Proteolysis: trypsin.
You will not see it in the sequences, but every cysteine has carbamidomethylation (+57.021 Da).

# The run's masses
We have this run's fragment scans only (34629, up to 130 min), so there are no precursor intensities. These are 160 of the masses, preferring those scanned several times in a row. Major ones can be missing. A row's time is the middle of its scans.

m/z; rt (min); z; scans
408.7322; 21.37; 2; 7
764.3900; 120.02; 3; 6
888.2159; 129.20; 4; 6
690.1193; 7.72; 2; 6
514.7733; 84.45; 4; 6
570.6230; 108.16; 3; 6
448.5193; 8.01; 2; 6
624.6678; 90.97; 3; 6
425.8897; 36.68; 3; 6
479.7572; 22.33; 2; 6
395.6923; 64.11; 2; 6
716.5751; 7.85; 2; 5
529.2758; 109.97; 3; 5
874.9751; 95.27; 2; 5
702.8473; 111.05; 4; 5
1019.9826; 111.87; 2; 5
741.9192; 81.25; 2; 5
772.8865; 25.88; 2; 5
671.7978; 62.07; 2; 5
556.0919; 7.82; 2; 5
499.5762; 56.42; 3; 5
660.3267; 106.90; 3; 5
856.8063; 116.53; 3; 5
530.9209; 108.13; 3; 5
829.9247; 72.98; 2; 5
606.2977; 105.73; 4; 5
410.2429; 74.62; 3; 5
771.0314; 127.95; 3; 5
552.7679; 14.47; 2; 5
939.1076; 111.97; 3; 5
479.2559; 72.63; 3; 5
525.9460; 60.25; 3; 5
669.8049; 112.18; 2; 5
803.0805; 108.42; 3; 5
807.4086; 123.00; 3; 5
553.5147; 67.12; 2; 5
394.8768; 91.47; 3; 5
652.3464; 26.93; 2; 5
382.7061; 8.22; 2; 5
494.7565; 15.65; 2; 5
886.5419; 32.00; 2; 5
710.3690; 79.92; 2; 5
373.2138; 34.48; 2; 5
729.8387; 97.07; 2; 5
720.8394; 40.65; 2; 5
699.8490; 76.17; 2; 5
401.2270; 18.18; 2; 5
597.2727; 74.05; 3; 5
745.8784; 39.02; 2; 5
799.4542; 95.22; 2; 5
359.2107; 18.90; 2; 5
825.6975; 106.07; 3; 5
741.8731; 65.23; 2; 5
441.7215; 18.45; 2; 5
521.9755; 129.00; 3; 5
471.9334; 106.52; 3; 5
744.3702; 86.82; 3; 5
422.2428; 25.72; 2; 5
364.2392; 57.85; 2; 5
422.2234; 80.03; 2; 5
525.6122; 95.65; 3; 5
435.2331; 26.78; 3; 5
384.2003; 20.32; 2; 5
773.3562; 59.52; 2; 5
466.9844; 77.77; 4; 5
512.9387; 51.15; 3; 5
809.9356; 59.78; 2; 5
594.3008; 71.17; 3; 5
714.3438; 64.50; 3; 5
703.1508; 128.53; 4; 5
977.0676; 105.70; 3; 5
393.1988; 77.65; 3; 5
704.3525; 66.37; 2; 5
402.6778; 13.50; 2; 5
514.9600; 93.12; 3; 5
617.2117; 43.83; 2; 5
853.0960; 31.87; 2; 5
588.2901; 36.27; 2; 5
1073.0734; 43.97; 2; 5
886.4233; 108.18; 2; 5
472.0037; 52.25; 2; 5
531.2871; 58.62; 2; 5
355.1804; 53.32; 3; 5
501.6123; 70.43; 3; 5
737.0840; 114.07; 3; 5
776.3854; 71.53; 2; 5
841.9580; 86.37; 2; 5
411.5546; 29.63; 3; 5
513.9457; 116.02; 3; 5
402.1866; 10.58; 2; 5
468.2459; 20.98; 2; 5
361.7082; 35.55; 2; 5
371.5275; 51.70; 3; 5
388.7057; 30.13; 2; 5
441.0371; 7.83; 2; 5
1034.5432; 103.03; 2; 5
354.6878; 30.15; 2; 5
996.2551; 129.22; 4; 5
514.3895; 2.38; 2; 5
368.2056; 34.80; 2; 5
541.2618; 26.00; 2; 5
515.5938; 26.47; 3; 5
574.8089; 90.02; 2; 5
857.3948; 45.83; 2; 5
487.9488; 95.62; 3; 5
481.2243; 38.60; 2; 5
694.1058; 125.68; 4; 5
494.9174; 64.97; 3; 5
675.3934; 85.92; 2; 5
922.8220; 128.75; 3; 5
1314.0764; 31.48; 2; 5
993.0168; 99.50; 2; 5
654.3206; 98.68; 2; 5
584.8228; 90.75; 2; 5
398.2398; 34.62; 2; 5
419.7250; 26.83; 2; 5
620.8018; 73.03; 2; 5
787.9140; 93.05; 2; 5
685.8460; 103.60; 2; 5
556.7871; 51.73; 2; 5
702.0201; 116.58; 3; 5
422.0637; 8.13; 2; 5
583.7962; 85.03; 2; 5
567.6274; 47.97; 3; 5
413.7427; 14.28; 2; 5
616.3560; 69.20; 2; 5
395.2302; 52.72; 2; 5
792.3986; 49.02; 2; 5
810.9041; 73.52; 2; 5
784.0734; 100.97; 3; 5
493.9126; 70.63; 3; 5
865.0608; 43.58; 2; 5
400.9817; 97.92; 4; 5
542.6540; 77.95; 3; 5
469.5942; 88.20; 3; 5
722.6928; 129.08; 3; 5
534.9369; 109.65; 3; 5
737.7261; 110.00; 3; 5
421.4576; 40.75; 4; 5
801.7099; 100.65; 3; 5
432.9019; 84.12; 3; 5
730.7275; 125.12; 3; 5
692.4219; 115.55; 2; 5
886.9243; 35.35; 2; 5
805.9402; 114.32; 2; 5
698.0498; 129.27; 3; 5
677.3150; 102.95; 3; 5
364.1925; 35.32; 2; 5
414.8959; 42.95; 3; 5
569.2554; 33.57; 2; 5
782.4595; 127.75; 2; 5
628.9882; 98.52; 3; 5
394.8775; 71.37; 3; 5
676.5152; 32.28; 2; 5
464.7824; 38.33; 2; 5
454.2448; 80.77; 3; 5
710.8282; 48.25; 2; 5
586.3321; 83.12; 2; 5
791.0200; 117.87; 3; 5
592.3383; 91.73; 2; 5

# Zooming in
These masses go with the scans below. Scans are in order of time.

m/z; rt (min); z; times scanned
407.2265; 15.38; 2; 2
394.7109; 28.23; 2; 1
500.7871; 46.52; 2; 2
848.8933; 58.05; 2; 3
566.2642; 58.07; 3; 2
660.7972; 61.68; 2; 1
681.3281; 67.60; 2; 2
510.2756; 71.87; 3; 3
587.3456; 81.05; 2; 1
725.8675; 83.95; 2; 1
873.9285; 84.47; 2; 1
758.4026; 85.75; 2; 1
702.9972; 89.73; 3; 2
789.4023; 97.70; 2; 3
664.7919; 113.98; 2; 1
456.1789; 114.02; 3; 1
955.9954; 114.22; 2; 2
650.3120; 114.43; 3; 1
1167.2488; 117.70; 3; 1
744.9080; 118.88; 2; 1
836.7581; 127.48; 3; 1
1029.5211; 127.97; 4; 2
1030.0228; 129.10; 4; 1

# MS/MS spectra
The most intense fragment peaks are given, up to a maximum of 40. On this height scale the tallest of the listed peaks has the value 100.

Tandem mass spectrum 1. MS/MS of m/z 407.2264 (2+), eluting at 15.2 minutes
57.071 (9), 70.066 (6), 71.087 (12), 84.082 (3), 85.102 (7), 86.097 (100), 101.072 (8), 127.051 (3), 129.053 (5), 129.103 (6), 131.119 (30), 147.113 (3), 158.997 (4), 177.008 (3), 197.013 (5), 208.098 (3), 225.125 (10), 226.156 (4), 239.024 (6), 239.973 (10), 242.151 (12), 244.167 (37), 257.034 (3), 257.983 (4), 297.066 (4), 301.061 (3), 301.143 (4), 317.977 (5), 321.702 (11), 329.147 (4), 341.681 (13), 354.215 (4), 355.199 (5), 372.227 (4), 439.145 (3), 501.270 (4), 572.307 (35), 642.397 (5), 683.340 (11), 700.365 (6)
Plausible peptides:
  LQAEQPK - very strong
Labelled peaks: 147.113 [y1], 244.167 [y2], 372.227 [y3], 501.270 [y4], 572.307 [y5], 700.365 [y6], 242.151 [b2], 129.103 [y1-H2O], 226.156 [y2-H2O], 354.215 [y3-H2O], 355.199 [y3-NH3], 683.340 [y6-NH3], 341.681 [y6-H2O²⁺], 225.125 [b2-NH3], 329.147 [internal QAE], 70.066 [P immonium], 84.082 [K-NH3 immonium], 86.097 [L/I immonium], 101.072 [Q immonium]

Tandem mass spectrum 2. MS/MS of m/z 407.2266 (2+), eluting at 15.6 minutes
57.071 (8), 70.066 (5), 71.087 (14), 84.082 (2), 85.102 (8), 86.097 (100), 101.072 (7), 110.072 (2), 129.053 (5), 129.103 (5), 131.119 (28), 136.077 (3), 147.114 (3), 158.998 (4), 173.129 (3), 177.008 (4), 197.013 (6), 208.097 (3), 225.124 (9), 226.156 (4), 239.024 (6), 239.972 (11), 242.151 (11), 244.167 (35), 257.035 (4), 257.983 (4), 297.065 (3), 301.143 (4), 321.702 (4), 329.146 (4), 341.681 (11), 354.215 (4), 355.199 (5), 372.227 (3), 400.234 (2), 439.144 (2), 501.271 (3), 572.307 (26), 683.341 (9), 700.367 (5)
The same precursor as scan 1 and at about the same time. Recurring here: scan 1's b2, y1, y2, y3, y4, y5 and y6.
Plausible peptides:
  LQAEQPK - very strong
Labelled peaks: 147.114 [y1], 244.167 [y2], 372.227 [y3], 501.271 [y4], 572.307 [y5], 700.367 [y6], 242.151 [b2], 129.103 [y1-H2O], 226.156 [y2-H2O], 354.215 [y3-H2O], 355.199 [y3-NH3], 683.341 [y6-NH3], 341.681 [y6-H2O²⁺], 225.124 [b2-NH3], 329.146 [internal QAE], 70.066 [P immonium], 84.082 [K-NH3 immonium], 86.097 [L/I immonium], 101.072 [Q immonium]

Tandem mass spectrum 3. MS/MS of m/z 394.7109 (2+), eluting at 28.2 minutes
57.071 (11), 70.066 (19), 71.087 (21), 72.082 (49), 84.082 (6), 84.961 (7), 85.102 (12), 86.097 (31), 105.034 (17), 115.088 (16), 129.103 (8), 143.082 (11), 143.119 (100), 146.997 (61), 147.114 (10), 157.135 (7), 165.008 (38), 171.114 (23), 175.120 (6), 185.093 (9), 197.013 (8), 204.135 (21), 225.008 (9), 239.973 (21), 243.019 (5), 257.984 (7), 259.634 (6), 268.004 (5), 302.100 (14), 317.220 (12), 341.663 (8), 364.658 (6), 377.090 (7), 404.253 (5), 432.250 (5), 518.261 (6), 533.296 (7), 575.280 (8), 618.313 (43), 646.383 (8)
Plausible peptides:
  AVGEDIGK - very strong
Labelled peaks: 147.114 [y1], 204.135 [y2], 317.220 [y3], 432.250 [y4], 618.313 [y6], 171.114 [b2], 129.103 [y1-H2O], 143.119 [a2], 302.100 [internal GED], 72.082 [V immonium], 84.082 [K-NH3 immonium], 86.097 [L/I immonium]

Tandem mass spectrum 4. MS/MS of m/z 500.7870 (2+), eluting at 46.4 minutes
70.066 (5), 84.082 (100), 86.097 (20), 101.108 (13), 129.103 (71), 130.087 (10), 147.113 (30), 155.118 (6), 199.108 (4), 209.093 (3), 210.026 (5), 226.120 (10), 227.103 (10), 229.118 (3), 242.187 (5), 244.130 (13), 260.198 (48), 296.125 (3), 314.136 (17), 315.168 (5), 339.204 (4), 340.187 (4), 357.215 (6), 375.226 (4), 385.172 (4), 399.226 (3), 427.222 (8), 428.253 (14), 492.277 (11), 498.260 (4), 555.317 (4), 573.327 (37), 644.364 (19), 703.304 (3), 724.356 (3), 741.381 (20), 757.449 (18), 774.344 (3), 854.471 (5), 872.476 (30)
Plausible peptides:
  KDLAPTDLK - very strong
Labelled peaks: 147.113 [y1], 260.198 [y2], 375.226 [y3], 573.327 [y5], 644.364 [y6], 757.449 [y7], 872.476 [y8], 244.130 [b2], 357.215 [b3], 428.253 [b4], 741.381 [b7], 854.471 [b8], 129.103 [y1-H2O], 130.087 [y1-NH3], 242.187 [y2-H2O], 555.317 [y5-H2O], 226.120 [b2-H2O], 227.103 [b2-NH3], 339.204 [b3-H2O], 340.187 [b3-NH3], 724.356 [b7-NH3], 101.108 [a1], 492.277 [prec-NH3²⁺], 199.108 [internal PT], 229.118 [internal DL], 296.125 [internal PTD-H2O], 314.136 [internal PTD], 385.172 [internal APTD], 427.222 [internal PTDL], 70.066 [P immonium], 84.082 [K-NH3 immonium], 86.097 [L/I immonium]

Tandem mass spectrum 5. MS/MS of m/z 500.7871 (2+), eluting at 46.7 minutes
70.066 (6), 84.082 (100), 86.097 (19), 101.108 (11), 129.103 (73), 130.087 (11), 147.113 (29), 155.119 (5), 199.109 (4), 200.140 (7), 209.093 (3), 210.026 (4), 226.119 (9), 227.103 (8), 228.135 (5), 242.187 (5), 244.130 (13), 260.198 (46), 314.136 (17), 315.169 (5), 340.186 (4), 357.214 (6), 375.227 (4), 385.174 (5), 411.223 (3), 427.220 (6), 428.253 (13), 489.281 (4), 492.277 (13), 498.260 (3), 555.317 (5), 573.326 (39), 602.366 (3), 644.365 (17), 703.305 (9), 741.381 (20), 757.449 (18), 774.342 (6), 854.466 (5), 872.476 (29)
The same precursor as scan 4 and at about the same time. Recurring here: scan 4's b8, y1, y2, y3, y5, y6, y7 and y8.
Plausible peptides:
  KDLAPTDLK - very strong
Labelled peaks: 147.113 [y1], 260.198 [y2], 375.227 [y3], 573.326 [y5], 644.365 [y6], 757.449 [y7], 872.476 [y8], 244.130 [b2], 357.214 [b3], 428.253 [b4], 741.381 [b7], 854.466 [b8], 129.103 [y1-H2O], 130.087 [y1-NH3], 242.187 [y2-H2O], 555.317 [y5-H2O], 226.119 [b2-H2O], 227.103 [b2-NH3], 340.186 [b3-NH3], 411.223 [b4-NH3], 101.108 [a1], 492.277 [prec-NH3²⁺], 199.109 [internal PT], 314.136 [internal PTD], 385.174 [internal APTD], 427.220 [internal PTDL], 70.066 [P immonium], 84.082 [K-NH3 immonium], 86.097 [L/I immonium]

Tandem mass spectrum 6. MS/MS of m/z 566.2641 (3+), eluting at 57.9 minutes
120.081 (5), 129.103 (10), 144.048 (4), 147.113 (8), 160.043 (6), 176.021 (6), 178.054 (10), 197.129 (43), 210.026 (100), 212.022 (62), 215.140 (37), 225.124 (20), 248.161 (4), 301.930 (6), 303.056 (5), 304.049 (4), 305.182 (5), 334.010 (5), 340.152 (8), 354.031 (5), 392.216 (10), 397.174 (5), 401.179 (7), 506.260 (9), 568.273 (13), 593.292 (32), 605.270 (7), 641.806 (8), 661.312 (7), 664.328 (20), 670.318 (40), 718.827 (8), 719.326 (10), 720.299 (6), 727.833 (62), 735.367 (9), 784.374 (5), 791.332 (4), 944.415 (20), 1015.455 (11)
Plausible peptides:
  ELDGFREDAASNSGTK - very strong
Labelled peaks: 147.113 [y1], 248.161 [y2], 305.182 [y3], 392.216 [y4], 506.260 [y5], 593.292 [y6], 664.328 [y7], 735.367 [y8], 568.273 [y11²⁺], 641.806 [y12²⁺], 670.318 [y13²⁺], 727.833 [y14²⁺], 784.374 [y15²⁺], 129.103 [y1-H2O], 661.312 [y13-H2O²⁺], 718.827 [y14-H2O²⁺], 225.124 [b2-H2O], 340.152 [b3-H2O], 397.174 [b4-H2O], 944.415 [b8-H2O], 1015.455 [b9-H2O], 215.140 [a2], 401.179 [internal RED], 120.081 [F immonium], 719.326 [y14-H2O²⁺+i]

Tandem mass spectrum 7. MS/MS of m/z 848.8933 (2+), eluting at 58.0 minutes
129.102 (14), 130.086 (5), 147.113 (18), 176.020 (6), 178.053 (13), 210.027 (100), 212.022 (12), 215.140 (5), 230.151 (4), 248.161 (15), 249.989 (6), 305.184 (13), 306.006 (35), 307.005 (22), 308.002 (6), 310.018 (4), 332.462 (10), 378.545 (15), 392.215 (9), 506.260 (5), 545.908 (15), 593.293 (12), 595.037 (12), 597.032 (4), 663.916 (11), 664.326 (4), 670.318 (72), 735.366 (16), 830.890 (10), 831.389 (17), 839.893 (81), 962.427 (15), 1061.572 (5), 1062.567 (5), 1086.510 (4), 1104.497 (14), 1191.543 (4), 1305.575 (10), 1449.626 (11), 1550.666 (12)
Same neutral mass as scan 6, at another charge and at about the same time. Recurring here: scan 6's y2, y3, y4, y5, y6, y7, y8 and y13²⁺.
Plausible peptides:
  ELDGFREDAASNSGTK - very strong
Labelled peaks: 147.113 [y1], 248.161 [y2], 305.184 [y3], 392.215 [y4], 506.260 [y5], 593.293 [y6], 664.326 [y7], 735.366 [y8], 670.318 [y13²⁺], 962.427 [b8], 1104.497 [b10], 1191.543 [b11], 1305.575 [b12], 1449.626 [b14], 1550.666 [b15], 129.102 [y1-H2O], 130.086 [y1-NH3], 230.151 [y2-H2O], 215.140 [a2], 839.893 [prec-H2O²⁺]

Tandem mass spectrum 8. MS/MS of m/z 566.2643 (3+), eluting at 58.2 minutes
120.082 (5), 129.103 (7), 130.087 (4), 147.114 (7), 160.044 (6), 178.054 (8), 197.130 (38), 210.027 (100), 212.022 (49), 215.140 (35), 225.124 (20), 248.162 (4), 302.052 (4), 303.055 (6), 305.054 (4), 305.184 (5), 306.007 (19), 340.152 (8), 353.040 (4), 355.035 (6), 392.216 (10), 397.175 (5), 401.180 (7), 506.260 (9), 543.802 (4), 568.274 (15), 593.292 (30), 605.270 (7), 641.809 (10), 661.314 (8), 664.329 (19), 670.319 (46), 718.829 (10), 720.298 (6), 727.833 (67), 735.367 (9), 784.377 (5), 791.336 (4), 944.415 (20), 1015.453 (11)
Same precursor as scan 6 and at about the same time. Recurring here: that scan's y6, y7, y8, y11²⁺, y12²⁺, y13²⁺, y14²⁺ and y15²⁺.
Plausible peptides:
  ELDGFREDAASNSGTK - very strong
Labelled peaks: 147.114 [y1], 248.162 [y2], 305.184 [y3], 392.216 [y4], 506.260 [y5], 593.292 [y6], 664.329 [y7], 735.367 [y8], 568.274 [y11²⁺], 641.809 [y12²⁺], 670.319 [y13²⁺], 727.833 [y14²⁺], 784.377 [y15²⁺], 129.103 [y1-H2O], 130.087 [y1-NH3], 661.314 [y13-H2O²⁺], 718.829 [y14-H2O²⁺], 225.124 [b2-H2O], 340.152 [b3-H2O], 397.175 [b4-H2O], 944.415 [b8-H2O], 1015.453 [b9-H2O], 215.140 [a2], 401.180 [internal RED], 120.082 [F immonium]

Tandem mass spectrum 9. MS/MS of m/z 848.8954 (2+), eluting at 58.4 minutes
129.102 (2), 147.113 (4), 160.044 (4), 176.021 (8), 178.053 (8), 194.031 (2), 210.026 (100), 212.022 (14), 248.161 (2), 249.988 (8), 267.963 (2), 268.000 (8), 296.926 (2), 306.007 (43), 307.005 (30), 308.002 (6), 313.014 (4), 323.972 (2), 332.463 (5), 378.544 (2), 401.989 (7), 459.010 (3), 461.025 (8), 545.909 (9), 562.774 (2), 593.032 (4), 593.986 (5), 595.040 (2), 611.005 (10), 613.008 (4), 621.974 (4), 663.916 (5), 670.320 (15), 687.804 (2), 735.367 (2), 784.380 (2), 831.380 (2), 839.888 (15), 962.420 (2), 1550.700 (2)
Same precursor as scan 7 and at about the same time. The peaks in common include scan 7's b8, b15, y1, y2, y8 and y13²⁺.
Plausible peptides:
  ELDGFREDAASNSGTK - strong
Labelled peaks: 147.113 [y1], 248.161 [y2], 735.367 [y8], 670.320 [y13²⁺], 784.380 [y15²⁺], 962.420 [b8], 1550.700 [b15], 129.102 [y1-H2O], 687.804 [b13-H2O²⁺], 839.888 [prec-H2O²⁺]

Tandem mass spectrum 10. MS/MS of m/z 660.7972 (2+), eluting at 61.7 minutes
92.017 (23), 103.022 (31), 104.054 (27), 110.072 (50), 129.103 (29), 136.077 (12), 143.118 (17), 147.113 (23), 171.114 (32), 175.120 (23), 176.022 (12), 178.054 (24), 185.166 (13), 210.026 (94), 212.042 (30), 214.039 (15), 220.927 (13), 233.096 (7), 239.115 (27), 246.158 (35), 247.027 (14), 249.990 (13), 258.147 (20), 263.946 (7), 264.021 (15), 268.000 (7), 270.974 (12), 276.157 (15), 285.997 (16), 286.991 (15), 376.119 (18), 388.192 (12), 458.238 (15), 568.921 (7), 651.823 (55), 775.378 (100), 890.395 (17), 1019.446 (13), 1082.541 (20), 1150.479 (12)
Plausible peptides:
  VAMEDPGYPDAR - very strong
Labelled peaks: 175.120 [y1], 246.158 [y2], 458.238 [y4], 775.378 [y7], 388.192 [y7²⁺], 1019.446 [y9], 1150.479 [y10], 171.114 [b2], 143.118 [a2], 376.119 [internal MED], 104.054 [M immonium], 136.077 [Y immonium]

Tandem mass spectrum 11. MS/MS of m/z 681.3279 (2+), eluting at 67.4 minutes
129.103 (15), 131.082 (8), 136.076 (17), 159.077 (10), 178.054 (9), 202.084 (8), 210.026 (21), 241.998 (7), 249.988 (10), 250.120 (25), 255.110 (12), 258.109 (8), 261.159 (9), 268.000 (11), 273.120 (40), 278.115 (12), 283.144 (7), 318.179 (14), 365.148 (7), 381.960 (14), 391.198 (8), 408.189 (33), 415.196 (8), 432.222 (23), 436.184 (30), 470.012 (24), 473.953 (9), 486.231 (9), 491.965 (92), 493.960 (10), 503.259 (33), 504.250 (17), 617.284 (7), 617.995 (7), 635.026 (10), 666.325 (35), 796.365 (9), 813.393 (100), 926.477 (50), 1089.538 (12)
Plausible peptides:
  ASNYIFYANGNK - very strong
Labelled peaks: 261.159 [y2], 318.179 [y3], 432.222 [y4], 503.259 [y5], 666.325 [y6], 813.393 [y7], 926.477 [y8], 1089.538 [y9], 159.077 [b2], 273.120 [b3], 436.184 [b4], 129.103 [y1-H2O], 415.196 [y4-NH3], 486.231 [y5-NH3], 796.365 [y7-NH3], 255.110 [b3-H2O], 131.082 [a2], 408.189 [a4], 202.084 [internal SN], 250.120 [internal NY-CO], 278.115 [internal NY], 365.148 [internal SNY], 391.198 [internal NYI], 136.076 [Y immonium]

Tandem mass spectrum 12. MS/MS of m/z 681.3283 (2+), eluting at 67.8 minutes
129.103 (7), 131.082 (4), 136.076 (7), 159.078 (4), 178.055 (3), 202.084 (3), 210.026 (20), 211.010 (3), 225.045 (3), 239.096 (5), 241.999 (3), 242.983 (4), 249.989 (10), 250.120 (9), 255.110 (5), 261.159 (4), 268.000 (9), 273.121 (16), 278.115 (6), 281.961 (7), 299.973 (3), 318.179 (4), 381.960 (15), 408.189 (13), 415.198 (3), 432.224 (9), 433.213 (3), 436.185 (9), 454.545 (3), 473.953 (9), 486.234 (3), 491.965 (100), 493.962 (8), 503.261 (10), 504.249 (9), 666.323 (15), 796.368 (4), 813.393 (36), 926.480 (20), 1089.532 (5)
Same precursor as scan 11 and at about the same time. The peaks in common include that scan's y2, y3, y4, y5, y6, y7, y8 and y9.
Plausible peptides:
  ASNYIFYANGNK - very strong
Labelled peaks: 261.159 [y2], 318.179 [y3], 432.224 [y4], 503.261 [y5], 666.323 [y6], 813.393 [y7], 926.480 [y8], 1089.532 [y9], 159.078 [b2], 273.121 [b3], 436.185 [b4], 129.103 [y1-H2O], 415.198 [y4-NH3], 486.234 [y5-NH3], 796.368 [y7-NH3], 255.110 [b3-H2O], 131.082 [a2], 408.189 [a4], 136.076 [Y immonium]

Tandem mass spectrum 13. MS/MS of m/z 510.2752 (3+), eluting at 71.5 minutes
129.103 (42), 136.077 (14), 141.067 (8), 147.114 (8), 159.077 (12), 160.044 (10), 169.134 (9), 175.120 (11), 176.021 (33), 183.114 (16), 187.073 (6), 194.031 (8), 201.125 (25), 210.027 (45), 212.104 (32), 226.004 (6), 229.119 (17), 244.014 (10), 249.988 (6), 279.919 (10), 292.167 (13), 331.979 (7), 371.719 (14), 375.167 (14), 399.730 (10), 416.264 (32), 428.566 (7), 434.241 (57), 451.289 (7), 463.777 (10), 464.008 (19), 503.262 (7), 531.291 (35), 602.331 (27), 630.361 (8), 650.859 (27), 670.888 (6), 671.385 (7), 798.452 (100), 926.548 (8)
Plausible peptides:
  LDPNYKPAVDGLAR - very strong
Labelled peaks: 175.120 [y1], 416.264 [y4], 531.291 [y5], 630.361 [y6], 798.452 [y8], 399.730 [y8²⁺], 926.548 [y9], 463.777 [y9²⁺], 602.331 [y11²⁺], 650.859 [y12²⁺], 434.241 [y12³⁺], 229.119 [b2], 201.125 [a2], 212.104 [internal PN], 292.167 [internal YK], 375.167 [internal PNY], 503.262 [internal PNYK], 136.077 [Y immonium]

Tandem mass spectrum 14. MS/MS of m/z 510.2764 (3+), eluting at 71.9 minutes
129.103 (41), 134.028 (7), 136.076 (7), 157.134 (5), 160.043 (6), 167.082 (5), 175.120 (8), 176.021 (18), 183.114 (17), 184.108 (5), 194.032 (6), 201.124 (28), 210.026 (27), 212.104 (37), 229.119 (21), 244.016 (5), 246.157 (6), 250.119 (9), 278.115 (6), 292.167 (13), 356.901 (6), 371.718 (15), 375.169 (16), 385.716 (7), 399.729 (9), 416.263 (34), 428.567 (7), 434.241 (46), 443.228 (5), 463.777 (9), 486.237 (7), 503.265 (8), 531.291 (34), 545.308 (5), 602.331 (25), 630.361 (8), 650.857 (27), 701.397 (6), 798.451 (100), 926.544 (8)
Same precursor as scan 13 and at about the same time. Shared peaks include that scan's y6, y8, y8²⁺, y9, y9²⁺, y11²⁺, y12²⁺ and y12³⁺.
Plausible peptides:
  LDPNYKPAVDGLAR - very strong
Labelled peaks: 175.120 [y1], 246.157 [y2], 416.263 [y4], 531.291 [y5], 630.361 [y6], 701.397 [y7], 798.451 [y8], 399.729 [y8²⁺], 926.544 [y9], 463.777 [y9²⁺], 545.308 [y10²⁺], 602.331 [y11²⁺], 650.857 [y12²⁺], 434.241 [y12³⁺], 229.119 [b2], 201.124 [a2], 184.108 [internal PN-CO], 212.104 [internal PN], 250.119 [internal NY-CO], 278.115 [internal NY], 292.167 [internal YK], 375.169 [internal PNY], 503.265 [internal PNYK], 136.076 [Y immonium]

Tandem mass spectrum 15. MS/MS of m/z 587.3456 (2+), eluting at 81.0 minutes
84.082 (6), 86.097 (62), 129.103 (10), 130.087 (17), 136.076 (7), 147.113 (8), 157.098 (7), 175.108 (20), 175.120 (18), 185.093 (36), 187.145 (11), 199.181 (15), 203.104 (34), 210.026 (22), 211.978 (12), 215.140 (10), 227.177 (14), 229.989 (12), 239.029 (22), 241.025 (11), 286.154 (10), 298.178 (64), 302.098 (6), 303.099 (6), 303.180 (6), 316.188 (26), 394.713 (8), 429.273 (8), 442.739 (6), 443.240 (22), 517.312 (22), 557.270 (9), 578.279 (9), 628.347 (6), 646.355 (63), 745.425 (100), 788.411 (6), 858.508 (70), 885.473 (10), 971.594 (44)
Plausible peptides:
  TTLLVETLQR - very strong
Labelled peaks: 175.120 [y1], 303.180 [y2], 517.312 [y4], 646.355 [y5], 745.425 [y6], 858.508 [y7], 971.594 [y8], 203.104 [b2], 316.188 [b3], 429.273 [b4], 286.154 [y2-NH3], 628.347 [y5-H2O], 185.093 [b2-H2O], 298.178 [b3-H2O], 175.108 [a2], 187.145 [internal TL-CO], 199.181 [internal LL-CO], 215.140 [internal TL], 227.177 [internal LL], 86.097 [L/I immonium]

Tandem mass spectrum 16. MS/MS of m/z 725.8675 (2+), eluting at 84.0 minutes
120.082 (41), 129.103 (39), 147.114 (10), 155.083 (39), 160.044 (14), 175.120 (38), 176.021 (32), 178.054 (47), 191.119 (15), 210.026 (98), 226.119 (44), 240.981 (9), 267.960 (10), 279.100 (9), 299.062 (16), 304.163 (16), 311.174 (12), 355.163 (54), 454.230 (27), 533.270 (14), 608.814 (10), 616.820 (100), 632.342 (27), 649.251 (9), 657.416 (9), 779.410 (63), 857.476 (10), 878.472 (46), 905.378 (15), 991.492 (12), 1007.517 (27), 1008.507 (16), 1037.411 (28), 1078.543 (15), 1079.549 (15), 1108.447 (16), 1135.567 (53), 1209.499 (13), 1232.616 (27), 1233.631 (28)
Plausible peptides:
  FAPGAEVFVQTER - very strong
Labelled peaks: 175.120 [y1], 304.163 [y2], 533.270 [y4], 632.342 [y5], 779.410 [y6], 878.472 [y7], 1007.517 [y8], 1078.543 [y9], 1135.567 [y10], 1232.616 [y11], 616.820 [y11²⁺], 191.119 [a2], 155.083 [internal PG], 226.119 [internal APG], 355.163 [internal PGAE], 454.230 [internal PGAEV], 120.082 [F immonium], 1079.549 [y9+i]

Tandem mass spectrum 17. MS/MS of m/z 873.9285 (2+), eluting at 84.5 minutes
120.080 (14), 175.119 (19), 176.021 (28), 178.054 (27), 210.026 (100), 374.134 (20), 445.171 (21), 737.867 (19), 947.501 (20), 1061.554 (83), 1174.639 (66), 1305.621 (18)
Plausible peptides:
  DSNGAQLNDGDSVTLIK - strong
Labelled peaks: 1061.554 [y10], 1174.639 [y11], 374.134 [b4], 445.171 [b5]

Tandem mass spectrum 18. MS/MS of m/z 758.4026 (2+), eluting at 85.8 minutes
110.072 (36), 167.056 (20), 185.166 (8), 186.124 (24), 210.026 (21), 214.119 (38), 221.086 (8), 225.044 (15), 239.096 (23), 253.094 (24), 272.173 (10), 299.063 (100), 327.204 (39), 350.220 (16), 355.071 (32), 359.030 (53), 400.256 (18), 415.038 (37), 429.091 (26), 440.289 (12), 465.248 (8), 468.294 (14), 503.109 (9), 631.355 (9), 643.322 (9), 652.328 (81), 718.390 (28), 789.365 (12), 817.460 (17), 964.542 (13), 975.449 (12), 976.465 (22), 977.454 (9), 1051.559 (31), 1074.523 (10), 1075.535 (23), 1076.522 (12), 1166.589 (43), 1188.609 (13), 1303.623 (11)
Plausible peptides:
  LVHDSFVSYPVPR - very strong
Labelled peaks: 272.173 [y2], 468.294 [y4], 631.355 [y5], 718.390 [y6], 817.460 [y7], 1051.559 [y9], 1166.589 [y10], 652.328 [y11²⁺], 350.220 [b3], 465.248 [b4], 643.322 [y11-H2O²⁺], 185.166 [a2], 110.072 [H immonium]
Probably co-isolated: NVLIVSVDGGCPGVK [z=2] - 214.119 [b2], 327.204 [b3], 400.256 [y4], 440.289 [b4], 1074.523 [y11]

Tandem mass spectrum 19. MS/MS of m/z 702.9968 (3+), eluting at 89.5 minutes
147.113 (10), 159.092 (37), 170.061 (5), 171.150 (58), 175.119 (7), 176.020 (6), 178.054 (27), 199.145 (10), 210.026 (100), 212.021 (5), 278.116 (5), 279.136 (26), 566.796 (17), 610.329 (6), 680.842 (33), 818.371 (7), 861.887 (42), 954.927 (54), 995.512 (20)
Plausible peptides:
  VVWSCDPMHGNTITAAGYK - strong
Labelled peaks: 147.113 [y1], 610.329 [y6], 995.512 [y10], 566.796 [y11²⁺], 680.842 [y13²⁺], 818.371 [y15²⁺], 861.887 [y16²⁺], 954.927 [y17²⁺], 199.145 [b2], 171.150 [a2], 159.092 [W immonium]

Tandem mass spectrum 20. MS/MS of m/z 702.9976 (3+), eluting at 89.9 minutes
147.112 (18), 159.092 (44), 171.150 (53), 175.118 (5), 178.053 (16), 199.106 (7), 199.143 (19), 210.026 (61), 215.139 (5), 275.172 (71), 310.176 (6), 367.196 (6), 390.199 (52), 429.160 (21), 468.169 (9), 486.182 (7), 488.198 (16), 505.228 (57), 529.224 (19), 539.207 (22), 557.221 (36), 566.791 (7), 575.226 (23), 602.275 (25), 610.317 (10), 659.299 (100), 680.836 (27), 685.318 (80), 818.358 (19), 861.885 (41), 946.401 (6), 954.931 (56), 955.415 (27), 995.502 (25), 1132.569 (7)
The same precursor as scan 19 and at about the same time. Recurring here: scan 19's y1, y6, y10, y11²⁺, y13²⁺, y15²⁺, y16²⁺ and y17²⁺.
Plausible peptides:
  VVWSCDPMHGNTITAAGYK - very strong
Labelled peaks: 147.112 [y1], 310.176 [y2], 367.196 [y3], 610.317 [y6], 995.502 [y10], 1132.569 [y11], 566.791 [y11²⁺], 680.836 [y13²⁺], 818.358 [y15²⁺], 861.885 [y16²⁺], 954.931 [y17²⁺], 199.143 [b2], 946.401 [y17-NH3²⁺], 171.150 [a2], 159.092 [W immonium]

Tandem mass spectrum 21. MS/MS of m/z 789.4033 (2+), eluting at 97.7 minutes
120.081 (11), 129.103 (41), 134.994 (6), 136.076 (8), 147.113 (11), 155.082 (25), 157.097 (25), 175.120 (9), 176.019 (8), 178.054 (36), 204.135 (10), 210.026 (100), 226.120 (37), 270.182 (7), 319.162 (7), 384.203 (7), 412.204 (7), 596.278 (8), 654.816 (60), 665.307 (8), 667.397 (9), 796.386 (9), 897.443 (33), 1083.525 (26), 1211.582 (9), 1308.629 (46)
Plausible peptides:
  GVLPGAWTTVNYDGK - very strong
Labelled peaks: 147.113 [y1], 204.135 [y2], 319.162 [y3], 796.386 [y7], 1211.582 [y11], 1308.629 [y12], 654.816 [y12²⁺], 157.097 [b2], 270.182 [b3], 129.103 [a2], 155.082 [internal PG], 226.120 [internal PGA], 136.076 [Y immonium]

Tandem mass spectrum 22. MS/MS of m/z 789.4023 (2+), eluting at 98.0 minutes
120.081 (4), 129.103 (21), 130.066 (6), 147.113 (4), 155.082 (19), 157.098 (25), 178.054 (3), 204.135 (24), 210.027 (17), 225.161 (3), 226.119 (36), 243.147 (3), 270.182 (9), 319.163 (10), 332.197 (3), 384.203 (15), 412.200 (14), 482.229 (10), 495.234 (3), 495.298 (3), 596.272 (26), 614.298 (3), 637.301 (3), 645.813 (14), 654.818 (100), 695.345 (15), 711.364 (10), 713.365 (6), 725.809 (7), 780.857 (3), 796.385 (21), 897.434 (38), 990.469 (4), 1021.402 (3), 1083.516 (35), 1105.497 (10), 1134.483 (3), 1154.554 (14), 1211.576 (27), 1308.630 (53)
Same precursor as scan 21 and at about the same time. Recurring here: scan 21's b3, y1, y2, y3, y7, y11, y12 and y12²⁺.
Plausible peptides:
  GVLPGAWTTVNYDGK - very strong
Labelled peaks: 147.113 [y1], 204.135 [y2], 319.163 [y3], 482.229 [y4], 596.272 [y5], 695.345 [y6], 796.385 [y7], 897.434 [y8], 1083.516 [y9], 1154.554 [y10], 1211.576 [y11], 1308.630 [y12], 654.818 [y12²⁺], 711.364 [y13²⁺], 157.098 [b2], 270.182 [b3], 495.298 [b6], 645.813 [y12-H2O²⁺], 129.103 [a2], 155.082 [internal PG], 226.119 [internal PGA], 412.200 [internal PGAW], 614.298 [internal PGAWTT]

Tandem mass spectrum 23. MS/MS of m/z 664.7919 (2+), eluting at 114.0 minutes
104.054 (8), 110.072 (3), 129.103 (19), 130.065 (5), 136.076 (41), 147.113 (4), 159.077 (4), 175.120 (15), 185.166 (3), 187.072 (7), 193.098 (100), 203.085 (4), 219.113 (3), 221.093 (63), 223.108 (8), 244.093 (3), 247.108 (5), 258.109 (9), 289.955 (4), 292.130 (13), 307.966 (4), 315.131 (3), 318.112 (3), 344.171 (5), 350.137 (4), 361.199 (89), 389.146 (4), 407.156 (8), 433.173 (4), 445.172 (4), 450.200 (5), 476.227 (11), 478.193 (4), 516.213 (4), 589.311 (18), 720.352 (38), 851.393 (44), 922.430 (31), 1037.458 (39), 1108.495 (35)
Plausible peptides:
  GYADAMMLDWR - very strong
Labelled peaks: 175.120 [y1], 361.199 [y2], 476.227 [y3], 589.311 [y4], 720.352 [y5], 851.393 [y6], 922.430 [y7], 1037.458 [y8], 1108.495 [y9], 221.093 [b2], 292.130 [b3], 407.156 [b4], 478.193 [b5], 344.171 [y2-NH3], 389.146 [b4-H2O], 193.098 [a2], 450.200 [a5], 159.077 [internal AD-CO], 187.072 [internal AD], 203.085 [internal AM], 258.109 [internal ADA], 318.112 [internal DAM], 350.137 [internal YAD], 104.054 [M immonium], 136.076 [Y immonium]

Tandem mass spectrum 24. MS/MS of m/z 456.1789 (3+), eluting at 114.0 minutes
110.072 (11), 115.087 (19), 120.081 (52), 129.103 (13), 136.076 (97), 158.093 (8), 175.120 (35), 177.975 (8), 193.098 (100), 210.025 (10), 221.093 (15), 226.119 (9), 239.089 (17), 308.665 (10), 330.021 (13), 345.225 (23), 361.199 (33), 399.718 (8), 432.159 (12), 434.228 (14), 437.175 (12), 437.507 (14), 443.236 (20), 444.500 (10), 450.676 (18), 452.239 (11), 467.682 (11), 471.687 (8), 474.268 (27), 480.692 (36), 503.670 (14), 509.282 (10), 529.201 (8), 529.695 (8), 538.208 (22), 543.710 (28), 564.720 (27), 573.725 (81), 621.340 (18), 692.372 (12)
Compared with scan 23, the neutral mass is about 37.95 Da heavier. Shared peaks include scan 23's b2, y1 and y2.
Plausible peptides:
  GYADAMMLDWR + a calcium ion in place of two protons (+37.947 Da) (site open) - strong
Labelled peaks: 175.120 [y1], 361.199 [y2], 480.692 [y7²⁺], 538.208 [y8²⁺], 573.725 [y9²⁺], 437.175 [y10³⁺], 221.093 [b2], 158.093 [y1-NH3], 471.687 [y7-H2O²⁺], 529.201 [y8-H2O²⁺], 529.695 [y8-NH3²⁺], 564.720 [y9-H2O²⁺], 193.098 [a2], 136.076 [Y immonium], 437.507 [y10³⁺+i]

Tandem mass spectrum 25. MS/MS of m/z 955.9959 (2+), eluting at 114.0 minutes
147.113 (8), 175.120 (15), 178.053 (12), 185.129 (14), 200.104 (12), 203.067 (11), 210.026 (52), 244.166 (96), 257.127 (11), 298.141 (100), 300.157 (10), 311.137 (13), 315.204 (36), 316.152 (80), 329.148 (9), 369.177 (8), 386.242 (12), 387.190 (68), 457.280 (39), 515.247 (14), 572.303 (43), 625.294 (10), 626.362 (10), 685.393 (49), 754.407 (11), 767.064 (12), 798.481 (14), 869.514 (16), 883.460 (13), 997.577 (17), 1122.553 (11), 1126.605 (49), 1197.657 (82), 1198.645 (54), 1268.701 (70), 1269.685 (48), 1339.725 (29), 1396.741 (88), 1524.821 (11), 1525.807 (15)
Plausible peptides:
  DSLAQGAAAEQAIIDAAAPK - very strong
Labelled peaks: 147.113 [y1], 244.166 [y2], 315.204 [y3], 386.242 [y4], 457.280 [y5], 572.303 [y6], 685.393 [y7], 798.481 [y8], 869.514 [y9], 997.577 [y10], 1126.605 [y11], 1197.657 [y12], 1268.701 [y13], 1339.725 [y14], 1396.741 [y15], 1524.821 [y16], 203.067 [b2], 316.152 [b3], 387.190 [b4], 515.247 [b5], 754.407 [y16-NH3²⁺], 298.141 [b3-H2O], 369.177 [b4-H2O], 625.294 [b7-H2O], 185.129 [internal LA], 200.104 [internal AQ], 257.127 [internal AQG], 300.157 [internal IDA], 311.137 [internal AEQ-H2O], 329.148 [internal AEQ]

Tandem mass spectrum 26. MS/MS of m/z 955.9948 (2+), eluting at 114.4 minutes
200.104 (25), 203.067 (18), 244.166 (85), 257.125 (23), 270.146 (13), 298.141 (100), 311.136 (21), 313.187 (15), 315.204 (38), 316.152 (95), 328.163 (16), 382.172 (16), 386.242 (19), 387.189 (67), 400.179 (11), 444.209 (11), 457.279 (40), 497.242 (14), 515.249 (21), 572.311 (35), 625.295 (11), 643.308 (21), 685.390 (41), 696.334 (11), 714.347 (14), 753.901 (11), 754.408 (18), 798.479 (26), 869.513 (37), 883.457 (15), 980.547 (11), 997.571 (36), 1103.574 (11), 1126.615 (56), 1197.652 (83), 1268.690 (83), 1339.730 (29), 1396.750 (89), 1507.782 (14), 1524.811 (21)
Same precursor as scan 25 and at about the same time. Recurring here: scan 25's y9, y10, y11, y12, y13, y14, y15 and y16.
Plausible peptides:
  DSLAQGAAAEQAIIDAAAPK - very strong
Labelled peaks: 244.166 [y2], 315.204 [y3], 386.242 [y4], 457.279 [y5], 572.311 [y6], 685.390 [y7], 798.479 [y8], 869.513 [y9], 997.571 [y10], 1126.615 [y11], 1197.652 [y12], 1268.690 [y13], 1339.730 [y14], 1396.750 [y15], 1524.811 [y16], 203.067 [b2], 316.152 [b3], 387.189 [b4], 515.249 [b5], 643.308 [b7], 714.347 [b8], 980.547 [y10-NH3], 1507.782 [y16-NH3], 753.901 [y16-H2O²⁺], 298.141 [b3-H2O], 497.242 [b5-H2O], 625.295 [b7-H2O], 696.334 [b8-H2O], 200.104 [internal AQ], 257.125 [internal AQG], 313.187 [internal LAQ], 328.163 [internal AQGA], 754.408 [y16-H2O²⁺+i]

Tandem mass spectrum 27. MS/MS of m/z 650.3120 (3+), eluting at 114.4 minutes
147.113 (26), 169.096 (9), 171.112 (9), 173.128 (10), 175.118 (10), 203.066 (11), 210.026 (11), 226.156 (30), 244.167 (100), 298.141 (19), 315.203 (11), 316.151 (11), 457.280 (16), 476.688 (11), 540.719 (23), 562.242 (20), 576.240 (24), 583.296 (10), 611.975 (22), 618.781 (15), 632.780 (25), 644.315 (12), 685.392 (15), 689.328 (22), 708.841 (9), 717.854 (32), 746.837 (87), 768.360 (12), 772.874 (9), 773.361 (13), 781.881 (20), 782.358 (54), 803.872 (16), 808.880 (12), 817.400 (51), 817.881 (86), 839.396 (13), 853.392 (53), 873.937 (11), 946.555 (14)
Relative to scan 25, this peptide measures about 37.94 Da heavier. Recurring here: that scan's b2, b3, y1, y2, y3, y5 and y7.
Plausible peptides:
  DSLAQGAAAEQAIIDAAAPK with a calcium ion in place of two protons (+37.947 Da) (unlocalised) - strong
Labelled peaks: 147.113 [y1], 244.167 [y2], 315.203 [y3], 457.280 [y5], 685.392 [y7], 717.854 [y15²⁺], 781.881 [y16²⁺], 817.400 [y17²⁺], 873.937 [y18²⁺], 611.975 [y19³⁺], 203.066 [b2], 316.151 [b3], 226.156 [y2-H2O], 708.841 [y15-H2O²⁺], 772.874 [y16-H2O²⁺], 773.361 [y16-NH3²⁺], 808.880 [y17-NH3²⁺], 298.141 [b3-H2O], 768.360 [b9-NH3], 644.315 [prec-H2O³⁺], 169.096 [internal AP]

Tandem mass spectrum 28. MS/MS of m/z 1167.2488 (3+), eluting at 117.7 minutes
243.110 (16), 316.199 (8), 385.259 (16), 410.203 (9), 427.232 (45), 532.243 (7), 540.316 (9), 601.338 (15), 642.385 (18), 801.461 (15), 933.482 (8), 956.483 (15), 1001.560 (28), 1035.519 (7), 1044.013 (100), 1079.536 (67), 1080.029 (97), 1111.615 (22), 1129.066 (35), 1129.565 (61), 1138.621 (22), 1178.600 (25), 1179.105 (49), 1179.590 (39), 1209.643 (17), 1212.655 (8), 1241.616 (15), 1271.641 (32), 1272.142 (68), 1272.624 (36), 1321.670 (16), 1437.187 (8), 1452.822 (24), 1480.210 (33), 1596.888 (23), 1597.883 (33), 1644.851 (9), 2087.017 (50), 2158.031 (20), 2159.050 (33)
Plausible peptides:
  IANQLSDDVWVVAPETDQSGYAHSLSISEPLR selected as M+2 - strong
Labelled peaks: 385.259 [y3], 601.338 [y5], 801.461 [y7], 1001.560 [y9], 1138.621 [y10], 1209.643 [y11], 1644.851 [y15], 2087.017 [y19], 1044.013 [y19²⁺], 2158.031 [y20], 1079.536 [y20²⁺], 1129.066 [y21²⁺], 1178.600 [y22²⁺], 1271.641 [y23²⁺], 427.232 [b4], 540.316 [b5], 956.483 [b9], 1241.616 [b11], 1035.519 [y19-NH3²⁺], 410.203 [b4-NH3], 243.110 [internal NQ], 1080.029 [y20²⁺+i], 1129.565 [y21²⁺+i], 1179.105 [y22²⁺+i], 1272.142 [y23²⁺+i], 2159.050 [y20+i]

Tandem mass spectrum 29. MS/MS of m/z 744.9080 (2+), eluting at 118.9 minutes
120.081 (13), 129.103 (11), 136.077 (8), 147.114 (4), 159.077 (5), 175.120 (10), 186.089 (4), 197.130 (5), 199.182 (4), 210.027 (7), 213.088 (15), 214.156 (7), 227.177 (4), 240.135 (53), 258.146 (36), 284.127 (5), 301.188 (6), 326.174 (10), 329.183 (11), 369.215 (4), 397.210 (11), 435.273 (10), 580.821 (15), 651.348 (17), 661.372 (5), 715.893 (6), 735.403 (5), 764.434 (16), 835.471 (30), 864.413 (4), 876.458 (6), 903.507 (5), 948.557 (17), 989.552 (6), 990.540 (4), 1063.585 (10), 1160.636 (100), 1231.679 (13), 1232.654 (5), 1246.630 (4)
Plausible peptides:
  ASVAPDIAITDLFR - very strong
Labelled peaks: 175.120 [y1], 435.273 [y3], 651.348 [y5], 764.434 [y6], 835.471 [y7], 948.557 [y8], 1063.585 [y9], 1160.636 [y10], 580.821 [y10²⁺], 1231.679 [y11], 159.077 [b2], 258.146 [b3], 329.183 [b4], 240.135 [b3-H2O], 301.188 [a4], 213.088 [internal PD], 284.127 [internal APD], 326.174 [internal PDI], 397.210 [internal APDI], 120.081 [F immonium]

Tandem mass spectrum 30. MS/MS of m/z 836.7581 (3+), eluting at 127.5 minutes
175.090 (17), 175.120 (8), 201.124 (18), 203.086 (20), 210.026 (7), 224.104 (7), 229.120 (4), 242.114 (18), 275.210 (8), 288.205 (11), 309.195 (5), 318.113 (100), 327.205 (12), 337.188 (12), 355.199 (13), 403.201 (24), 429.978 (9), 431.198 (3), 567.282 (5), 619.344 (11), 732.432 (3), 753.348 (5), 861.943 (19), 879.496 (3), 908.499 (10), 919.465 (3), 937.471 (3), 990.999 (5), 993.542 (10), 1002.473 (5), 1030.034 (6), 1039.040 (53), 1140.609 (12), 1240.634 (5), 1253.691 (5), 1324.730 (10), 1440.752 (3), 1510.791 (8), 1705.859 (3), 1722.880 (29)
Plausible peptides:
  MADIPGSLPDADALFNFITQDKK selected as M+1 - very strong
Labelled peaks: 275.210 [y2], 619.344 [y5], 732.432 [y6], 879.496 [y7], 993.542 [y8], 1140.609 [y9], 1253.691 [y10], 1324.730 [y11], 1510.791 [y13], 1722.880 [y15], 861.943 [y15²⁺], 1039.040 [y19²⁺], 203.086 [b2], 318.113 [b3], 431.198 [b4], 1705.859 [y15-NH3], 1030.034 [y19-H2O²⁺], 175.090 [a2], 403.201 [a4], 201.124 [internal SL], 224.104 [internal PGS-H2O], 229.120 [internal DI], 242.114 [internal PGS], 355.199 [internal IPGS], 567.282 [internal PGSLPD]

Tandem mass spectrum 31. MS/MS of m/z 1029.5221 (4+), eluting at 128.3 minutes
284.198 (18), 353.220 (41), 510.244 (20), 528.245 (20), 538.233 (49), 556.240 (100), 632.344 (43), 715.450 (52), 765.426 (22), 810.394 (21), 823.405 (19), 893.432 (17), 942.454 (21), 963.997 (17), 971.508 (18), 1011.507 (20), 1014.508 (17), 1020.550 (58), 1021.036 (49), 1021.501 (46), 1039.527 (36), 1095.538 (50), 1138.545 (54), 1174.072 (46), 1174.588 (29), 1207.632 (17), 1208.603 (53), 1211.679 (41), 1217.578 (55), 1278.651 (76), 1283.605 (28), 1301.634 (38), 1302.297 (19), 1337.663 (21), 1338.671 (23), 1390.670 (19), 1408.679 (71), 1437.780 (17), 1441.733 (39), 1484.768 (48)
Plausible peptides:
  LVAAGAQLRPFSPEIMSASFDAANQTYAEIEAGNATFKK - strong
Labelled peaks: 765.426 [y7], 1207.632 [y11], 1278.651 [y12], 1441.733 [y13], 1021.501 [y19²⁺], 1138.545 [y21²⁺], 1174.072 [y22²⁺], 1217.578 [y23²⁺], 893.432 [y25³⁺], 1301.634 [y37³⁺], 284.198 [b3], 1211.679 [b12], 1437.780 [b14], 963.997 [b19²⁺], 1337.663 [b26²⁺]

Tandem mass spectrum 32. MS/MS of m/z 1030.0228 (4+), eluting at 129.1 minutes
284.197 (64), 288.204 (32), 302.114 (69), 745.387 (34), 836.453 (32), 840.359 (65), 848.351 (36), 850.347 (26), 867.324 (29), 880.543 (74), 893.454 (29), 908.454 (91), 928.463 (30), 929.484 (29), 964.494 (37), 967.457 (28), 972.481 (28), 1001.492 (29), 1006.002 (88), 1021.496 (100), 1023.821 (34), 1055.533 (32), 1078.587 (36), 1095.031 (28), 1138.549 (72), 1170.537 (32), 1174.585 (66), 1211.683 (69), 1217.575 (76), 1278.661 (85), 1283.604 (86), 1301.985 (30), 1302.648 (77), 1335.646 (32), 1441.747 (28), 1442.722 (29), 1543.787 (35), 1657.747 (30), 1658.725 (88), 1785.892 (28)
Plausible peptides:
  LVAAGAQLRPFSPEIMSASFDAANQTYAEIEAGNATFKK selected as M+2 - strong
Labelled peaks: 836.453 [y8], 1078.587 [y10], 1278.661 [y12], 1441.747 [y13], 928.463 [y17²⁺], 1021.496 [y19²⁺], 1095.031 [y20²⁺], 1138.549 [y21²⁺], 1217.575 [y23²⁺], 284.197 [b3], 880.543 [b9], 1211.683 [b12]

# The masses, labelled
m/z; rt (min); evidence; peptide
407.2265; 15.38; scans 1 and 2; LQAEQPK
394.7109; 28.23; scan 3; AVGEDIGK
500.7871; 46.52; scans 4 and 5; KDLAPTDLK
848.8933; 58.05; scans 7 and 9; ELDGFREDAASNSGTK
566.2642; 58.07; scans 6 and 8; ELDGFREDAASNSGTK
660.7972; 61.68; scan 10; VAMEDPGYPDAR
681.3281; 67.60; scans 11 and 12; ASNYIFYANGNK
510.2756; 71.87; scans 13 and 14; LDPNYKPAVDGLAR
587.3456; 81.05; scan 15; TTLLVETLQR
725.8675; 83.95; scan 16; FAPGAEVFVQTER
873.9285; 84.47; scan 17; DSNGAQLNDGDSVTLIK
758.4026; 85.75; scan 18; LVHDSFVSYPVPR
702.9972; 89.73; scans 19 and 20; VVWSCDPMHGNTITAAGYK
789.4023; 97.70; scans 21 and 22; GVLPGAWTTVNYDGK
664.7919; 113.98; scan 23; GYADAMMLDWR
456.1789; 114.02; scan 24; GYADAMMLDWR, carrying a calcium ion in place of two protons (+37.947 Da) at an undetermined site
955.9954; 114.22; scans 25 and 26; DSLAQGAAAEQAIIDAAAPK
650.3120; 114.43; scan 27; DSLAQGAAAEQAIIDAAAPK and a calcium ion in place of two protons (+37.947 Da), position not fixed by the fragments
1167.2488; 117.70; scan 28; IANQLSDDVWVVAPETDQSGYAHSLSISEPLR selected as M+2
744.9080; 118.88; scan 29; ASVAPDIAITDLFR
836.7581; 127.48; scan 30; MADIPGSLPDADALFNFITQDKK selected as M+1
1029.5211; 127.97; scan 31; LVAAGAQLRPFSPEIMSASFDAANQTYAEIEAGNATFKK
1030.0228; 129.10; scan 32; LVAAGAQLRPFSPEIMSASFDAANQTYAEIEAGNATFKK selected as M+2